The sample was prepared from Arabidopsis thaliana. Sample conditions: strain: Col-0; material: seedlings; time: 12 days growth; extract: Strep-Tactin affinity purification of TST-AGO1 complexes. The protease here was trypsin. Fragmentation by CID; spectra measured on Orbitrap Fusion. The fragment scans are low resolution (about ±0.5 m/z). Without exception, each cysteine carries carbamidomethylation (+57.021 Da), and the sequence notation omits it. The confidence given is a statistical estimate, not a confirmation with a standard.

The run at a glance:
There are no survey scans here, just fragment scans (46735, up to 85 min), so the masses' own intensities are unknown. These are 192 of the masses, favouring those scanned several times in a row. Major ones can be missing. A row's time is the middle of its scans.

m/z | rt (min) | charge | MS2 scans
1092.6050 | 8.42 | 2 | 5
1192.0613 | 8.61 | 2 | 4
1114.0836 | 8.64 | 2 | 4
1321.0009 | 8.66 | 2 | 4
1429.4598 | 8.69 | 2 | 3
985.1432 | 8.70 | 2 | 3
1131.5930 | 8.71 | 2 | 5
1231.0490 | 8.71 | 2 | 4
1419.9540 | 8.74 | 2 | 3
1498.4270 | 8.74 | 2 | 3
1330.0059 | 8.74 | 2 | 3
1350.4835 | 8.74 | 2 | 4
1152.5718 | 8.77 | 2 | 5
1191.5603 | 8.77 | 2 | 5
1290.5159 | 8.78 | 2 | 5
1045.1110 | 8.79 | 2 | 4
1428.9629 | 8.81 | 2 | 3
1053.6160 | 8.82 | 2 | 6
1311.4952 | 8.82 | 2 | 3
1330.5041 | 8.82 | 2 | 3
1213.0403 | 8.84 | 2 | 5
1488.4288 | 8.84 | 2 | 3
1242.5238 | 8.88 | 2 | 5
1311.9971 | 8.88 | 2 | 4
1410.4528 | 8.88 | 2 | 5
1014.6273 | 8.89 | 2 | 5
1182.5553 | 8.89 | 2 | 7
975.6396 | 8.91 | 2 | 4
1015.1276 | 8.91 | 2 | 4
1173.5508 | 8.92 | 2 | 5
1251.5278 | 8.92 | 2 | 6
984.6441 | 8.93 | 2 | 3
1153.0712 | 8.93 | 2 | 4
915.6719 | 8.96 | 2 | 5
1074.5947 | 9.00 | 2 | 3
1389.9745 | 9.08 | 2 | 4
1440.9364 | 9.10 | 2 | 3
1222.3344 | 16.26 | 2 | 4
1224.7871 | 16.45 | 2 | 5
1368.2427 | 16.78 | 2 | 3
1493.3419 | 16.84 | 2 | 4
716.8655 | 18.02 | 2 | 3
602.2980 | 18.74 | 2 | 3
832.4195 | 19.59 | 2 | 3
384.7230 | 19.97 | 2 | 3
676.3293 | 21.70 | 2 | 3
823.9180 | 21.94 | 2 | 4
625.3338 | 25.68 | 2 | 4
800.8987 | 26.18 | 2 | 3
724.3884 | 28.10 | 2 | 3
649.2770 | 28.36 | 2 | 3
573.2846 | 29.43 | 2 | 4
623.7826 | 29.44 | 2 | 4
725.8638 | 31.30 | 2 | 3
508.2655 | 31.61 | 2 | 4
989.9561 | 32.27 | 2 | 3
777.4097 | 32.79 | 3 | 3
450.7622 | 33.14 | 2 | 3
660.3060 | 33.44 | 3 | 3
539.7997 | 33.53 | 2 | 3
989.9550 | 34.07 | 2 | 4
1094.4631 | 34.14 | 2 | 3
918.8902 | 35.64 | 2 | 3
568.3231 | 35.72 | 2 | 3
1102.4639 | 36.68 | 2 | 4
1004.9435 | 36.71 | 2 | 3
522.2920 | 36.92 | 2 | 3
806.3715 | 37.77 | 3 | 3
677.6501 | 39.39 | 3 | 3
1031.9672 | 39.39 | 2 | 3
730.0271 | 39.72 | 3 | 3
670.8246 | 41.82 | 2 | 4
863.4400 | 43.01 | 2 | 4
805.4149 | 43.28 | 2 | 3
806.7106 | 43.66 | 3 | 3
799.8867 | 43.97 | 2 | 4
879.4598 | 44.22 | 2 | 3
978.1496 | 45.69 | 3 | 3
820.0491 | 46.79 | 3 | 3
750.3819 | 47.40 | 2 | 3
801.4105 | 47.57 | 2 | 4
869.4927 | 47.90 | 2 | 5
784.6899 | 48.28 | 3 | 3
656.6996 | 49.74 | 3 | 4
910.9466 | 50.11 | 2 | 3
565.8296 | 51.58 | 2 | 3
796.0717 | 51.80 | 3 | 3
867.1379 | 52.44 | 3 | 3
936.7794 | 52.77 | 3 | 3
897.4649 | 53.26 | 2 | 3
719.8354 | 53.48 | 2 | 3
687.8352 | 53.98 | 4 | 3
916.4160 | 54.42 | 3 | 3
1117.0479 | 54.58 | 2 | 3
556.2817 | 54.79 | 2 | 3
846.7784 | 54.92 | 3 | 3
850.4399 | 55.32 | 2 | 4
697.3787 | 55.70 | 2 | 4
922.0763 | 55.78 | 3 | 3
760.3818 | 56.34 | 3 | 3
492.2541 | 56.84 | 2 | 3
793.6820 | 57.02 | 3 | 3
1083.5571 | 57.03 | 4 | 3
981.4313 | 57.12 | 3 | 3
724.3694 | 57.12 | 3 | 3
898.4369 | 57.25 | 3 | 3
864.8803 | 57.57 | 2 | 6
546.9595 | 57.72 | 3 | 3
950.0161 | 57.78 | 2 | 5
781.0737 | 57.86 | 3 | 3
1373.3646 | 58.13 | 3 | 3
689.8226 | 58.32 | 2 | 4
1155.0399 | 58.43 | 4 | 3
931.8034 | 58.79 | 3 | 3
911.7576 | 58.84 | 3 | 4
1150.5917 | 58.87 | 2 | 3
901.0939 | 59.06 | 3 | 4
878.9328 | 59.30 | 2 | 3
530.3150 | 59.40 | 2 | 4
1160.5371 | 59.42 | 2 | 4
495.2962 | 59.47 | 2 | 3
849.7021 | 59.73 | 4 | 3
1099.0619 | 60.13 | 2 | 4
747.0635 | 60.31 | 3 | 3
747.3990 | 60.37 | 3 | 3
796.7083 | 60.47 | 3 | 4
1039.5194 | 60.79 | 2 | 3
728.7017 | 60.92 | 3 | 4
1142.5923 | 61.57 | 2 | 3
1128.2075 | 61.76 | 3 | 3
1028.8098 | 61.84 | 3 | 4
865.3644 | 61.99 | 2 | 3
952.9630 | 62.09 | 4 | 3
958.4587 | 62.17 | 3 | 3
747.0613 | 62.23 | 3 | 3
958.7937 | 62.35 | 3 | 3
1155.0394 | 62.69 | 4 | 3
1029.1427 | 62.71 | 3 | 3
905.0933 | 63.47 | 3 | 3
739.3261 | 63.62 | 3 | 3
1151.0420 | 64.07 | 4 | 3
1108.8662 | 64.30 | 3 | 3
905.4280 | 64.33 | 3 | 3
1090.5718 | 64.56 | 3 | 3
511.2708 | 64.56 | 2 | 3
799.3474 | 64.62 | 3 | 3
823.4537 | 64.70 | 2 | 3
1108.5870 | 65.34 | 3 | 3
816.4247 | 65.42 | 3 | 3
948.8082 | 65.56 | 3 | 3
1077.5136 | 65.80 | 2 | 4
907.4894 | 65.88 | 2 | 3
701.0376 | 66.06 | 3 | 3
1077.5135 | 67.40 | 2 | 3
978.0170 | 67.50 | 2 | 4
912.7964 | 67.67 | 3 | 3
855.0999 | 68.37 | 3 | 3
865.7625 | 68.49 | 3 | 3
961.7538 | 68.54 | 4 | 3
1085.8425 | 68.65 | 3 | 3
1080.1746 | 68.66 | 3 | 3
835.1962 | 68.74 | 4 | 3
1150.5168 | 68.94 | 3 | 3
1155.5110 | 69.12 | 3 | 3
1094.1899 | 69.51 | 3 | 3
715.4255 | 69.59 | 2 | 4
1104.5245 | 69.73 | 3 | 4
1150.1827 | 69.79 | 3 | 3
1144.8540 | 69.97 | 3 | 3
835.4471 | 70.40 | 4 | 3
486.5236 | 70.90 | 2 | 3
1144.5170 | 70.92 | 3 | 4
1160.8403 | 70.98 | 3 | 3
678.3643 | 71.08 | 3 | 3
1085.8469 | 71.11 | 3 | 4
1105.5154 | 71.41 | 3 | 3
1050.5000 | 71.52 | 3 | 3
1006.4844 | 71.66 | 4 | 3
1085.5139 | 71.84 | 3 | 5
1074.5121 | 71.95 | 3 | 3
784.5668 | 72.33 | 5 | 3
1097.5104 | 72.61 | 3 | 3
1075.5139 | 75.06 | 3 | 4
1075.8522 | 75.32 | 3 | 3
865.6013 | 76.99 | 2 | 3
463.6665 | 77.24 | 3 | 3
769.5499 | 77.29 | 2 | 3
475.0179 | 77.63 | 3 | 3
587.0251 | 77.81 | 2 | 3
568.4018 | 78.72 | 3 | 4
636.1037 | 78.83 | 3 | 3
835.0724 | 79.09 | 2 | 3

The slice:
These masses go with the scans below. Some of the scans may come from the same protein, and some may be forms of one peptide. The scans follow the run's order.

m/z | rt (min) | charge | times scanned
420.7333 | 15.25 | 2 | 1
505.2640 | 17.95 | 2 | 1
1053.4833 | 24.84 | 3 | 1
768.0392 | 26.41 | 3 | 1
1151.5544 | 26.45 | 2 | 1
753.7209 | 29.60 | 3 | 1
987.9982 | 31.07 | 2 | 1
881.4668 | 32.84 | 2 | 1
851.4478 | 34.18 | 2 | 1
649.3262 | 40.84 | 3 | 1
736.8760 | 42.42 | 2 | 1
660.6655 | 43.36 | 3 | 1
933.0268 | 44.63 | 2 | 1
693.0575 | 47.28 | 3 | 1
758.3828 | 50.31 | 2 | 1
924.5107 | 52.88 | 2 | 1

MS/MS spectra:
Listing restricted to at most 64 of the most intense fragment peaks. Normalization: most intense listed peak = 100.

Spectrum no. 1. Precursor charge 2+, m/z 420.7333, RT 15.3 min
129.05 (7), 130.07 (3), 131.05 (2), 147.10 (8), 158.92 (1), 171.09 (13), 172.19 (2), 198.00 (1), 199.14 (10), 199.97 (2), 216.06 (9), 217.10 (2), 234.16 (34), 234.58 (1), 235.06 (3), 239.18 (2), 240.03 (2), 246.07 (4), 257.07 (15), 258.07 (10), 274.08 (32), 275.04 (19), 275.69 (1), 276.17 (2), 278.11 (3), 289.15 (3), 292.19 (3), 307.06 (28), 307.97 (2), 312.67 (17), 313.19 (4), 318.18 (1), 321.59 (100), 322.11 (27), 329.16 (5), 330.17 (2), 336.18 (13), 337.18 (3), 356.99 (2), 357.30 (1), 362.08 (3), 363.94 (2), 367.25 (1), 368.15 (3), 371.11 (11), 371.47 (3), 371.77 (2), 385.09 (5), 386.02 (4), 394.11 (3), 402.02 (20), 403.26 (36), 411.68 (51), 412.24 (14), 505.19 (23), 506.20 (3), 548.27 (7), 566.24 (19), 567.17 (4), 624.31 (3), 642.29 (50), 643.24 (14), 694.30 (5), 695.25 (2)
Fragment matches: y1 +K (147.10) | y4 +TEQ (505.19) | y5 +H (642.29) | y5++ (321.59) | y6++ +V (371.11) | b2 +VV (199.14) | b3 +H (336.18) | b5 +TE (566.24) | b6 +Q (694.30) | y1-H2O (129.05) | y2-H2O (257.07) | y5-H2O (624.31) | y5-H2O++ (312.67) | b3-H2O (318.18) | b5-H2O (548.27) | a2 (171.09) | parent-H2O++ (411.68) | y4 isotope (506.20) | b5 isotope (567.17) | y5 isotope (643.24) | b6 isotope (695.25)
Peptide: VVHTEQK
How sure: secure

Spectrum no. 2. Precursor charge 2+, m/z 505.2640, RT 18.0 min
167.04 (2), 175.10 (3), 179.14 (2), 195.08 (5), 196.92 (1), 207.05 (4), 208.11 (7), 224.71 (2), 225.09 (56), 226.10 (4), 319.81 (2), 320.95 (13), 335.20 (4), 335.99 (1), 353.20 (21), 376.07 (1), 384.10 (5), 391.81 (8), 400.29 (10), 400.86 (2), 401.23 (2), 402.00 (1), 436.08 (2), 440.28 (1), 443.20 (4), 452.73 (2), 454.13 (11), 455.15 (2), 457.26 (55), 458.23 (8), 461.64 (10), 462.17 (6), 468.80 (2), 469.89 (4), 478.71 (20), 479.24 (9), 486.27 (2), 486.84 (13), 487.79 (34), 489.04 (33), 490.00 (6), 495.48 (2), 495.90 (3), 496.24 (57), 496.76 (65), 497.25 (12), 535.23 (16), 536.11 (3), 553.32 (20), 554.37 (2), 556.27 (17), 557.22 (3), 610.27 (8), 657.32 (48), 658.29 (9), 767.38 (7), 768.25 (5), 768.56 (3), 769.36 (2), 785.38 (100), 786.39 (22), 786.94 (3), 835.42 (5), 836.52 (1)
Fragment matches: y1 +R (175.10) | y3 +PQ (400.29) | y4 +G (457.26) | y5 +V (556.27) | y6 +T (657.32) | y7 +Q (785.38) | y8++ +H (461.64) | b2 +SH (225.09) | b3 +Q (353.20) | b4 +T (454.13) | b5 +V (553.32) | b6 +G (610.27) | b8 +PQ (835.42) | y7-H2O (767.38) | b2-H2O (207.05) | b3-H2O (335.20) | b5-H2O (535.23) | parent-H2O++ (496.24) | b4 isotope (455.15) | y4 isotope (458.23) | b5-H2O isotope (536.11) | b5 isotope (554.37) | y5 isotope (557.22) | y6 isotope (658.29) | y7 isotope (786.39) | b8 isotope (836.52)
Peptide: SHQTVGPQR
How sure: secure

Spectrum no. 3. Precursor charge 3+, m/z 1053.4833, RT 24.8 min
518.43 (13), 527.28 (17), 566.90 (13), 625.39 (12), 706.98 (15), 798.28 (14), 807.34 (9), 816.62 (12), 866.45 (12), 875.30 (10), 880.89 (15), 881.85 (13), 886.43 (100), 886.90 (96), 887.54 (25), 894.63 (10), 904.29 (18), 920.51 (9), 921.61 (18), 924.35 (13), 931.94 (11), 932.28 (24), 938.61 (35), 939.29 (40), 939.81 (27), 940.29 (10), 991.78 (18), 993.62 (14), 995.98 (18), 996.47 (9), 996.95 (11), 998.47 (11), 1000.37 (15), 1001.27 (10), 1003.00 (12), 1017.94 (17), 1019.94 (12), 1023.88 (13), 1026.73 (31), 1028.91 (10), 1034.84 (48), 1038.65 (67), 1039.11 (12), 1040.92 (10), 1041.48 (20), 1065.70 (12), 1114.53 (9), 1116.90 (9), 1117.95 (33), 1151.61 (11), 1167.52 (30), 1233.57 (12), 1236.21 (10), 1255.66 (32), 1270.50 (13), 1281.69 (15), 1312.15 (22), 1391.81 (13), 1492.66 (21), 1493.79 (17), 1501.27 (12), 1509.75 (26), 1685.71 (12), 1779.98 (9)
Fragment matches: y8 (924.35) | y10 +SR (1167.52) | y13++ +STG (706.98) | y19++ (998.47) | y25+++ (886.43) | b12 (1233.57) | b16++ (816.62) | b22++ (1117.95) | b27++ (1391.81) | y14-NH3 (1509.75) | y15++ or b16-H2O++ (807.34) | b20++ or y28+++ (995.98)
Peptide: TAVNDTYGSRPASSHSNSTGSRPSSNYSNR with an M+1 precursor
How sure: probable

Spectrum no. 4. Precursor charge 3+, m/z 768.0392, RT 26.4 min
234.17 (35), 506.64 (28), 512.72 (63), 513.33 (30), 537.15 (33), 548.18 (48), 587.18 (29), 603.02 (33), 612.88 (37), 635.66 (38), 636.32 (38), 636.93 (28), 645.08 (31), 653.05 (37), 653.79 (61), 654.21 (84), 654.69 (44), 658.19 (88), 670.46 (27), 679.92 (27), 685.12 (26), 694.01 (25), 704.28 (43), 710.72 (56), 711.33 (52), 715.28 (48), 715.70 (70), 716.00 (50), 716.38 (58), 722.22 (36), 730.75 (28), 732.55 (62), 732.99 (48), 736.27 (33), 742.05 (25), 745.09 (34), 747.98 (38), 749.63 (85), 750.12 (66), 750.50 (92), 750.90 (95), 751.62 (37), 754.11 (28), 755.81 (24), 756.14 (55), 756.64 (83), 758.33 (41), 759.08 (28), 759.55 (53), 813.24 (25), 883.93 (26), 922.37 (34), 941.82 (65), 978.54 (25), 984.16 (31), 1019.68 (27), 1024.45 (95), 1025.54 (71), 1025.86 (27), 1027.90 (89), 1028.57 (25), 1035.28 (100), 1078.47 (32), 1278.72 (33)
Fragment matches: y2 +SK (234.17) | y6 (670.46) | y9 +PEQ (1024.45) | y10++ +A (548.18) | y16++ (883.93) | y18++ +SN (984.16) | y19++ +S (1027.90) | b5 (537.15) | b9 (978.54) | b12 +QTA (1278.72) | b17++ (941.82) | b19++ +GE (1035.28) | b19-H2O++ (1025.86) | b20++ or y20++ (1078.47) | y9 isotope (1025.54)
Peptide: FTSSNPKSEQTAPEQHIGESK
How sure: secure

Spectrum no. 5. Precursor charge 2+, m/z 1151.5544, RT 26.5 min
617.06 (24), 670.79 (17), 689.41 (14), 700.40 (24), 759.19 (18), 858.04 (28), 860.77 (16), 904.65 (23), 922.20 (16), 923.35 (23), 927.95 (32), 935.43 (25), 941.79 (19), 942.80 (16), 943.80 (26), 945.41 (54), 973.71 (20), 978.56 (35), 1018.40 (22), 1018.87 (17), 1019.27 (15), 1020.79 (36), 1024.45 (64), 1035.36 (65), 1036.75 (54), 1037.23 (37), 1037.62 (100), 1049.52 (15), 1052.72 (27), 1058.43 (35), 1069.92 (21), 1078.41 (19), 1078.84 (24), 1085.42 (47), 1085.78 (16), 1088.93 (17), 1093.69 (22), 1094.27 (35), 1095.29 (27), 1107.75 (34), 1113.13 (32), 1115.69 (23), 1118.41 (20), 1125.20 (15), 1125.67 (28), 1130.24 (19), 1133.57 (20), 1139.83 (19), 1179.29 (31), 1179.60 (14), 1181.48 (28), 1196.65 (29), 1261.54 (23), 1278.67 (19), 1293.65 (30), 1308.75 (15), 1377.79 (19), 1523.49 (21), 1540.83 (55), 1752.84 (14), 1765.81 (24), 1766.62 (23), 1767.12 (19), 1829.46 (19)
Same neutral mass as scan 4, in a different charge state and at about the same time. Recurring here: scan 4's b9, b12, b19++ and y9.
Fragment matches: y9 (1024.45) | y11 +TA (1196.65) | y14 +SEQ (1540.83) | y16 +PK (1765.81) | b9 (978.56) | b12 +QTA (1278.67) | b19++ (1035.36) | b12-NH3 (1261.54) | b16-NH3 (1752.84) | y11-NH3 or a11 (1179.60) | y16 isotope (1766.62)
Peptide: FTSSNPKSEQTAPEQHIGESK
How sure: secure

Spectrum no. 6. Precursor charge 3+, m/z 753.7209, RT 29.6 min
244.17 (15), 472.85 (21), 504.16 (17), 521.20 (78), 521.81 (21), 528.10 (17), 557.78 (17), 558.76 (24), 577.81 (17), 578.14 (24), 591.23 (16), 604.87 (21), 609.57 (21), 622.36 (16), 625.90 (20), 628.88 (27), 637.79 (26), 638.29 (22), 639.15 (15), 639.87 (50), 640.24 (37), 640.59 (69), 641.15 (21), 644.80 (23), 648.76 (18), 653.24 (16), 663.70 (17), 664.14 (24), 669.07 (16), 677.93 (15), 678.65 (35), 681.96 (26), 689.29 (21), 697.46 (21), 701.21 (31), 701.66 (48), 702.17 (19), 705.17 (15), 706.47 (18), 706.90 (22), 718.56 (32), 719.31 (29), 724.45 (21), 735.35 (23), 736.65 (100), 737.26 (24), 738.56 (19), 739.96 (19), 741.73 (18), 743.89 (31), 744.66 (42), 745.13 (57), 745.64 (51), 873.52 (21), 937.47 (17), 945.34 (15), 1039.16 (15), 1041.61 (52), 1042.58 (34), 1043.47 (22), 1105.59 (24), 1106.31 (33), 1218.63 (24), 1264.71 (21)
Fragment matches: y9 (873.52) | y10++ +A (472.85) | y11 +P (1041.61) | y11++ (521.20) | y12++ +L (578.14) | y14++ +SN (678.65) | b7 (689.29) | b11 (1105.59) | b12 +L (1218.63) | b20+++ (653.24) | y18+++ or b12++ (609.57) | y11 isotope (1042.58)
Peptide: SGSSDVRQSSNLPAGSGQLKAGR
How sure: probable

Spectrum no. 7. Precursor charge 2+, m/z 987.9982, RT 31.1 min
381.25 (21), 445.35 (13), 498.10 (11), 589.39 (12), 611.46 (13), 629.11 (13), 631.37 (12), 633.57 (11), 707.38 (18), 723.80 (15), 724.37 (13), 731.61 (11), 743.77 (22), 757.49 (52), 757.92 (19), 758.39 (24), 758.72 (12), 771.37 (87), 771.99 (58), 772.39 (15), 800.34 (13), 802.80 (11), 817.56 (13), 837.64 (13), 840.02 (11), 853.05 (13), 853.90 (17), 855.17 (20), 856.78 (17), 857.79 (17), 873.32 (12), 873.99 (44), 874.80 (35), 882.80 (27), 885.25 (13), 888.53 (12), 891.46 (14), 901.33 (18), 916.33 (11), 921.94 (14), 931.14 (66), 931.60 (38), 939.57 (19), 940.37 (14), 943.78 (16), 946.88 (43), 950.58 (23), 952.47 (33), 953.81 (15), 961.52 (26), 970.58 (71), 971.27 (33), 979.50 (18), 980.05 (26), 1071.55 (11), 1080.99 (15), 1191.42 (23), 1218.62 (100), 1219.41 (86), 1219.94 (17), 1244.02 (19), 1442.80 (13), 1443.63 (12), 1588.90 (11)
Compared with scan 6, the neutral mass is about 284.16 Da lighter. The peaks in common include scan 6's b12. Shifted by that mass: scan 6's y9 to 589.39 (y6 here), y11 to 757.49 (y8 here).
Fragment matches: y4 (445.35) | y6 +GS (589.39) | y8 +PA (757.49) | y11 +SNL (1071.55) | y14 +RQS (1442.80) | y15++ +V (771.37) | b8 (817.56) | b12 (1218.62) | b8-NH3 (800.34)
Peptide: SGSSDVRQSSNLPAGSGQLK
How sure: probable

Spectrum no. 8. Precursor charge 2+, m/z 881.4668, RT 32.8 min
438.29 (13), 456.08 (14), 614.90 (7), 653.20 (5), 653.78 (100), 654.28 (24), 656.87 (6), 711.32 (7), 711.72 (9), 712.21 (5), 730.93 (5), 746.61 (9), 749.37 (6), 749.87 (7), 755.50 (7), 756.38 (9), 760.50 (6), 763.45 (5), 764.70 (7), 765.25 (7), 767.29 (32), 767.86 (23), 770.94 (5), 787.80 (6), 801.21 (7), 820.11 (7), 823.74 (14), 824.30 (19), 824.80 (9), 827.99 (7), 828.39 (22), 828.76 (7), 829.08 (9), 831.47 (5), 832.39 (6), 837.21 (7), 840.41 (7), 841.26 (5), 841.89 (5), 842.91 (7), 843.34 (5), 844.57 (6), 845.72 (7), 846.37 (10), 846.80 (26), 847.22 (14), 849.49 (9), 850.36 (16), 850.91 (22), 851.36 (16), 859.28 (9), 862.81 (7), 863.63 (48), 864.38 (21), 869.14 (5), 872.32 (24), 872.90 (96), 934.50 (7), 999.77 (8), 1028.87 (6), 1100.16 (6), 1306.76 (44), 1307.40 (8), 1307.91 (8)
Fragment matches: y6 (746.61) | y8 +TS (934.50) | y12 (1306.76) | y12++ (653.78) | y13++ +D (711.72) | y14++ +I (767.86) | b4 (456.08) | b8 (828.39) | b4-H2O (438.29) | parent-H2O++ (872.90)
Peptide: QVIDPSTSTSQEIKTK
How sure: probable

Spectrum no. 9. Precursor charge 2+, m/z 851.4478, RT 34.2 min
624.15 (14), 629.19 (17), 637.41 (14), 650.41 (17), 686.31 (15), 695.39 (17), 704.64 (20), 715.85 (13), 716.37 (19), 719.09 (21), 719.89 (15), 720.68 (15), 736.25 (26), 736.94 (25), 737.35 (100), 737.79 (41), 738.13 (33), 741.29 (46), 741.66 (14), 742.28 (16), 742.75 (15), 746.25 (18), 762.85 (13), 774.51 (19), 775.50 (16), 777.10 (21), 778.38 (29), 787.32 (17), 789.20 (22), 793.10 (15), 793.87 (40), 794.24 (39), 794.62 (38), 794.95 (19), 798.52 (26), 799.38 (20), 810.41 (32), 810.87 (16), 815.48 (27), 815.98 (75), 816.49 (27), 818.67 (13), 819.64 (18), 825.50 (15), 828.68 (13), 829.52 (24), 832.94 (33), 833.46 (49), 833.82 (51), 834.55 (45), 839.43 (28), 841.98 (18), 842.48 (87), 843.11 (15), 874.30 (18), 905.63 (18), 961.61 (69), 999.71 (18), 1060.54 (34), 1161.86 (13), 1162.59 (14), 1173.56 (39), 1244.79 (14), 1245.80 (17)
Fragment matches: y6 (650.41) | y7 +H (787.32) | y8 +S (874.30) | y9 +S (961.61) | y10 +V (1060.54) | y11 +L (1173.56) | y12 +A (1244.79) | y14++ +DI (737.35) | b7 (741.29) | parent-H2O++ (842.48)
Peptide: TKDIALVSSHSAVMDK
How sure: secure

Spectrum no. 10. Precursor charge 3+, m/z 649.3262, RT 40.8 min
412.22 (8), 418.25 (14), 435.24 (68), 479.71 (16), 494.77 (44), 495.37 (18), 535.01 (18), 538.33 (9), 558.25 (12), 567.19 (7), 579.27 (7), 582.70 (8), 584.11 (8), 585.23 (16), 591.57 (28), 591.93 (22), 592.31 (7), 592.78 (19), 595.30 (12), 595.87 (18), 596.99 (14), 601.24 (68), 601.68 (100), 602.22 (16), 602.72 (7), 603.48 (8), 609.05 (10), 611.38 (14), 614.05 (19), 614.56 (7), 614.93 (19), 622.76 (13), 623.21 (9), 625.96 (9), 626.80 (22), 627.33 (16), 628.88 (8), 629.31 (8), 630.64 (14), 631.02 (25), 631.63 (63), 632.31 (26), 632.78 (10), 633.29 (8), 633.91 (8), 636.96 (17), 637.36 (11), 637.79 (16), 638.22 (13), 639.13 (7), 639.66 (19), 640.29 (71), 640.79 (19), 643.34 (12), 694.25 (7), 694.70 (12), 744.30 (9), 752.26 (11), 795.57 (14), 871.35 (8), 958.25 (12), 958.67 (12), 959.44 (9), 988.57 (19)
Fragment matches: y6 (558.25) | y10 (988.57) | y10++ (494.77) | y11++ +S (538.33) | y14++ +GRV (694.25) | y16++ +SD (795.57) | b9 (871.35) | b10++ +S (479.71) | b12++ or y18+++ (601.68) | y8 or a8 (744.30)
Peptide: SGPDSDGRVSPFVSPGVASK
How sure: probable

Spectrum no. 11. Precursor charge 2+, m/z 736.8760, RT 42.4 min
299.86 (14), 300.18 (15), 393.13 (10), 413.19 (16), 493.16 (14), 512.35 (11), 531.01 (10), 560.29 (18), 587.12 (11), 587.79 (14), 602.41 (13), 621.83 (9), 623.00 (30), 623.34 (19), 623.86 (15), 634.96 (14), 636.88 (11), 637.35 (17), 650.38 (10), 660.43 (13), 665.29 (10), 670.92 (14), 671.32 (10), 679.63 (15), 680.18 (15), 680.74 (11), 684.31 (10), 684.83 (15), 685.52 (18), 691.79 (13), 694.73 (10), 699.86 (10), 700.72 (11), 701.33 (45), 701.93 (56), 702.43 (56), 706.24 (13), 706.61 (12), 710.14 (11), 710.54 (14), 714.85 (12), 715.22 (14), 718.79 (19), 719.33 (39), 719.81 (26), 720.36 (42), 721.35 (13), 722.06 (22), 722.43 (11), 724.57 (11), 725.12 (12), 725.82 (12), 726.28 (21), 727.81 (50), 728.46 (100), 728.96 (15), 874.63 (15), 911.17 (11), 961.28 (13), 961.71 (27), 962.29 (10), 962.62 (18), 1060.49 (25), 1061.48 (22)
Relative to scan 9, the neutral mass is about 229.14 Da lighter. The peaks in common include scan 9's y6, y9 and y10. Moved by the same mass, divided by the ion's charge: scan 9's b7 to 512.35 (b5 here), y14++ to 623.00 (y12++ here).
Fragment matches: y3 +MDK (393.13) | y6 +SAV (650.38) | y9 +SSH (961.28) | y10 +V (1060.49) | y10++ (531.01) | y12++ +AL (623.00) | b3 +DIA (300.18) | b4 +L (413.19) | b5 +V (512.35) | parent-H2O++ (727.81)
Peptide: DIALVSSHSAVMDK
How sure: secure

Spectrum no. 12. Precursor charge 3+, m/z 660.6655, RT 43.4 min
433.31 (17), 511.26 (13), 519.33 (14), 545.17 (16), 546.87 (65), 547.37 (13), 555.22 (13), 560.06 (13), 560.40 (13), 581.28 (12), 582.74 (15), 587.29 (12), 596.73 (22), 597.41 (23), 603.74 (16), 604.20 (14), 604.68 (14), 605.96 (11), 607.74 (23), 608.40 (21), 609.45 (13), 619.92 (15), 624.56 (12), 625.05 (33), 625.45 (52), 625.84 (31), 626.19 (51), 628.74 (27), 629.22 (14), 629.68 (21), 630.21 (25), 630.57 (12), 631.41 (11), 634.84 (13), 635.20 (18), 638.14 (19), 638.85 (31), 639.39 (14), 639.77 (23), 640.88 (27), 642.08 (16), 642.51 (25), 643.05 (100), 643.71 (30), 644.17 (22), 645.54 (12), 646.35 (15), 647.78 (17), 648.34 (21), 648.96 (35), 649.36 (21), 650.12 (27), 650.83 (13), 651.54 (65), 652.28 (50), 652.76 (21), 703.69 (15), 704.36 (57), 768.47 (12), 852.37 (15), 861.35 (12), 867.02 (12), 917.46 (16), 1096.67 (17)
Fragment matches: y6 (704.36) | y11++ (625.45) | b11++ (638.85) | b12++ +E (703.69)
Peptide: VFKLQDSEESIEKPTTE
How sure: probable

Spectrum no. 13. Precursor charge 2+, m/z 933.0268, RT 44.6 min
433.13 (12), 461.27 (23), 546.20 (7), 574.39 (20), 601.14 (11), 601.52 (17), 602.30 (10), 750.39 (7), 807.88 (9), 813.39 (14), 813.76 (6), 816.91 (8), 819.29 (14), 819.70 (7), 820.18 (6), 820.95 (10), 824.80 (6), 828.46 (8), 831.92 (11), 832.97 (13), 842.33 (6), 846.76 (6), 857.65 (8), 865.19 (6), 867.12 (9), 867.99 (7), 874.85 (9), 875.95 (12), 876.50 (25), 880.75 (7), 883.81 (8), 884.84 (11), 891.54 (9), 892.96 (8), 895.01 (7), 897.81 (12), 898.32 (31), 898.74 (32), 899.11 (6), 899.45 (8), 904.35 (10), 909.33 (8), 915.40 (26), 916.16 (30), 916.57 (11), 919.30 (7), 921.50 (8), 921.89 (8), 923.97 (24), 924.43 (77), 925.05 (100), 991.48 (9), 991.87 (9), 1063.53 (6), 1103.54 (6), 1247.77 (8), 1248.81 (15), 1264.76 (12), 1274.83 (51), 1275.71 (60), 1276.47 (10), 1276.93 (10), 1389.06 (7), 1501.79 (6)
Fragment matches: y5 (601.52) | y7 +LV (813.39) | y9 +HI (1063.53) | y11 +PN (1274.83) | b11 (1264.76) | b4-NH3 (461.27) | b5-NH3 (574.39) | b8-H2O (921.50) | b11-NH3 (1247.77) | parent-H2O++ (924.43)
Peptide: QHVIIPNHILVPEAER
How sure: probable

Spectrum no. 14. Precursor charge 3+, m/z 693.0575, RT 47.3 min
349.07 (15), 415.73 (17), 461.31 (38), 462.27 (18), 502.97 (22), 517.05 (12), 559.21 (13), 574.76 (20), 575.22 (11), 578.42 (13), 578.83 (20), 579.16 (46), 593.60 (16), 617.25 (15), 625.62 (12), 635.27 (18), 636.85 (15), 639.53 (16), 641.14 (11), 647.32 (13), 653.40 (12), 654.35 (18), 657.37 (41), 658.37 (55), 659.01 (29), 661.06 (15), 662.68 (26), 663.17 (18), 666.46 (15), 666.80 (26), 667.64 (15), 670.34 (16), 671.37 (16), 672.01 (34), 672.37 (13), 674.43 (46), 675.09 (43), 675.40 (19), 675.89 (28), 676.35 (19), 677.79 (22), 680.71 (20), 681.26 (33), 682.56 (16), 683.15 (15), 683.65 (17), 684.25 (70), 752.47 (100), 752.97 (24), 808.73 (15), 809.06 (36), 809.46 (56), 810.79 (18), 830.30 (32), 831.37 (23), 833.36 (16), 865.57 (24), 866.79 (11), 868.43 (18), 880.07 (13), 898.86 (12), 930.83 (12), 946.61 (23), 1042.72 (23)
Fragment matches: y7 (830.30) | y9 +LV (1042.72) | y10++ +I (578.42) | y13++ +PNH (752.47) | y14++ +I (809.46) | y15++ +I (865.57) | b4 (461.31) | b6 +IP (671.37) | b10++ (575.22) | b6-H2O (653.40)
Peptide: (pyro)-QHVIIPNHILVPEAERTK
How sure: probable

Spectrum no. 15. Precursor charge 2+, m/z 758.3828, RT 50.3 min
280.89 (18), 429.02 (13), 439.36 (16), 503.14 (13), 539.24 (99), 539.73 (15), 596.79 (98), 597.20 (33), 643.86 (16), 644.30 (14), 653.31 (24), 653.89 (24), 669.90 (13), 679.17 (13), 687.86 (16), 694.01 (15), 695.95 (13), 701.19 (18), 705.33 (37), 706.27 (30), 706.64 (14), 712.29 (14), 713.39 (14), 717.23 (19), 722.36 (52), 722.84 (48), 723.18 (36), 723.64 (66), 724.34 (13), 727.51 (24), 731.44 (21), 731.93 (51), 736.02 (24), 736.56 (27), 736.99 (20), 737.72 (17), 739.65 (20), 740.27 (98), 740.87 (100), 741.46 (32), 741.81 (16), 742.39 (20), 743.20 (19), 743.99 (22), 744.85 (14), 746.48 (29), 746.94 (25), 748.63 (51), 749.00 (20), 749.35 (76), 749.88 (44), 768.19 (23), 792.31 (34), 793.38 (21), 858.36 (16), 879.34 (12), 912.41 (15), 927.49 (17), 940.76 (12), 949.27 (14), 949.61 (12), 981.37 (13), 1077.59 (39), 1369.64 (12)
Fragment matches: y6 (705.33) | y7 +S (792.31) | y10 +PST (1077.59) | y10++ (539.24) | y11++ +D (596.79) | y12++ +I (653.31) | b4 (439.36) | b9 (912.41) | b13 (1369.64) | b10-H2O (981.37) | parent-H2O++ (749.35)
Peptide: (pyro)-QVIDPSTSTSQEIK
How sure: secure

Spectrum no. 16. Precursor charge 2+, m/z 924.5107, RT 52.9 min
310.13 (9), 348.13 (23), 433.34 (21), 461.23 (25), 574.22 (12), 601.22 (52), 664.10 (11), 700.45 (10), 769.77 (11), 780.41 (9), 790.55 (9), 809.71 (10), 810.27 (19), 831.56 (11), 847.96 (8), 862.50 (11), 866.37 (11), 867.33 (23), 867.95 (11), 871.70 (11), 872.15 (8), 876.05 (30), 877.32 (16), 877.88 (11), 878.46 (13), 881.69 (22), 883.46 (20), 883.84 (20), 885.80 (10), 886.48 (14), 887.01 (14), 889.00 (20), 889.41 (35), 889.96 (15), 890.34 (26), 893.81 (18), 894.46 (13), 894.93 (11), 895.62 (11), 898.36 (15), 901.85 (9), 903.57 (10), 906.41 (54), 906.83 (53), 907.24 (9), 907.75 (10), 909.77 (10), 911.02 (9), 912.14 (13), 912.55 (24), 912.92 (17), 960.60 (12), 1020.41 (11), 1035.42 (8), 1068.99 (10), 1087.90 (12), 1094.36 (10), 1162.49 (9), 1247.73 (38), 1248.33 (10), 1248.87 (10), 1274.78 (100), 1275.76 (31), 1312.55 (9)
Relative to scan 13, this peptide measures about 17.03 Da lighter. Recurring here: scan 13's y5 and y11. Shifted by that mass: that scan's b11 to 1247.73.
Fragment matches: y5 (601.22) | y6 +V (700.45) | y11 (1274.78) | b3 +(pyro)-QHV (348.13) | b4 +I (461.23) | b5 +I (574.22) | b11 (1247.73) | a4 (433.34) | a8 (894.46) | y11 isotope (1275.76)
Peptide: (pyro)-QHVIIPNHILVPEAER
How sure: probable

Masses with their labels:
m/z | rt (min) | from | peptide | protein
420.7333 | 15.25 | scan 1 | VVHTEQK | Flocculation protein (DUF1296) (Q0WUY5)
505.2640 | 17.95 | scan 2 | SHQTVGPQR | Flocculation protein (DUF1296) (Q0WUY5)
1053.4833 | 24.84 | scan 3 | TAVNDTYGSRPASSHSNSTGSRPSSNYSNR with an M+1 precursor | Flocculation protein (DUF1296) (Q0WUY5)
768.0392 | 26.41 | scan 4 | FTSSNPKSEQTAPEQHIGESK | Flocculation protein (DUF1296) (Q0WUY5)
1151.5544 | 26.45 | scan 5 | FTSSNPKSEQTAPEQHIGESK | Flocculation protein (DUF1296) (Q0WUY5)
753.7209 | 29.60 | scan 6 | SGSSDVRQSSNLPAGSGQLKAGR | Flocculation protein (DUF1296) (Q0WUY5)
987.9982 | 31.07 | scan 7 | SGSSDVRQSSNLPAGSGQLK | Flocculation protein (DUF1296) (Q0WUY5)
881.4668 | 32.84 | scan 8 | QVIDPSTSTSQEIKTK | Flocculation protein (DUF1296) (Q0WUY5)
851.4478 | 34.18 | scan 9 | TKDIALVSSHSAVMDK | Flocculation protein (DUF1296) (Q0WUY5)
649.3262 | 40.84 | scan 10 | SGPDSDGRVSPFVSPGVASK | Flocculation protein (DUF1296) (Q0WUY5)
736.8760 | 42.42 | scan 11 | DIALVSSHSAVMDK | Flocculation protein (DUF1296) (Q0WUY5)
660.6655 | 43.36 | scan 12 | VFKLQDSEESIEKPTTE | hypothetical protein (A0A7G2EBX1)
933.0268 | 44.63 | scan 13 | QHVIIPNHILVPEAER | Flocculation protein (DUF1296) (Q0WUY5)
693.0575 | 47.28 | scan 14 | (pyro)-QHVIIPNHILVPEAERTK | Flocculation protein (DUF1296) (Q0WUY5)
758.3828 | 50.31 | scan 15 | (pyro)-QVIDPSTSTSQEIK | Flocculation protein (DUF1296) (Q0WUY5)
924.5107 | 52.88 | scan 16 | (pyro)-QHVIIPNHILVPEAER | Flocculation protein (DUF1296) (Q0WUY5)

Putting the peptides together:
- Scans 1, 2, 3, 4, 5, 6, 7, 8, 9, 10, 11, 13, 14, 15 and 16: 13 peptides of Flocculation protein (DUF1296) (At3g07660, Q0WUY5). These scans cover residues 122-151, 158-180, 208-214, 231-251, 262-300, 367-384 and 545-564 of its 841 residues.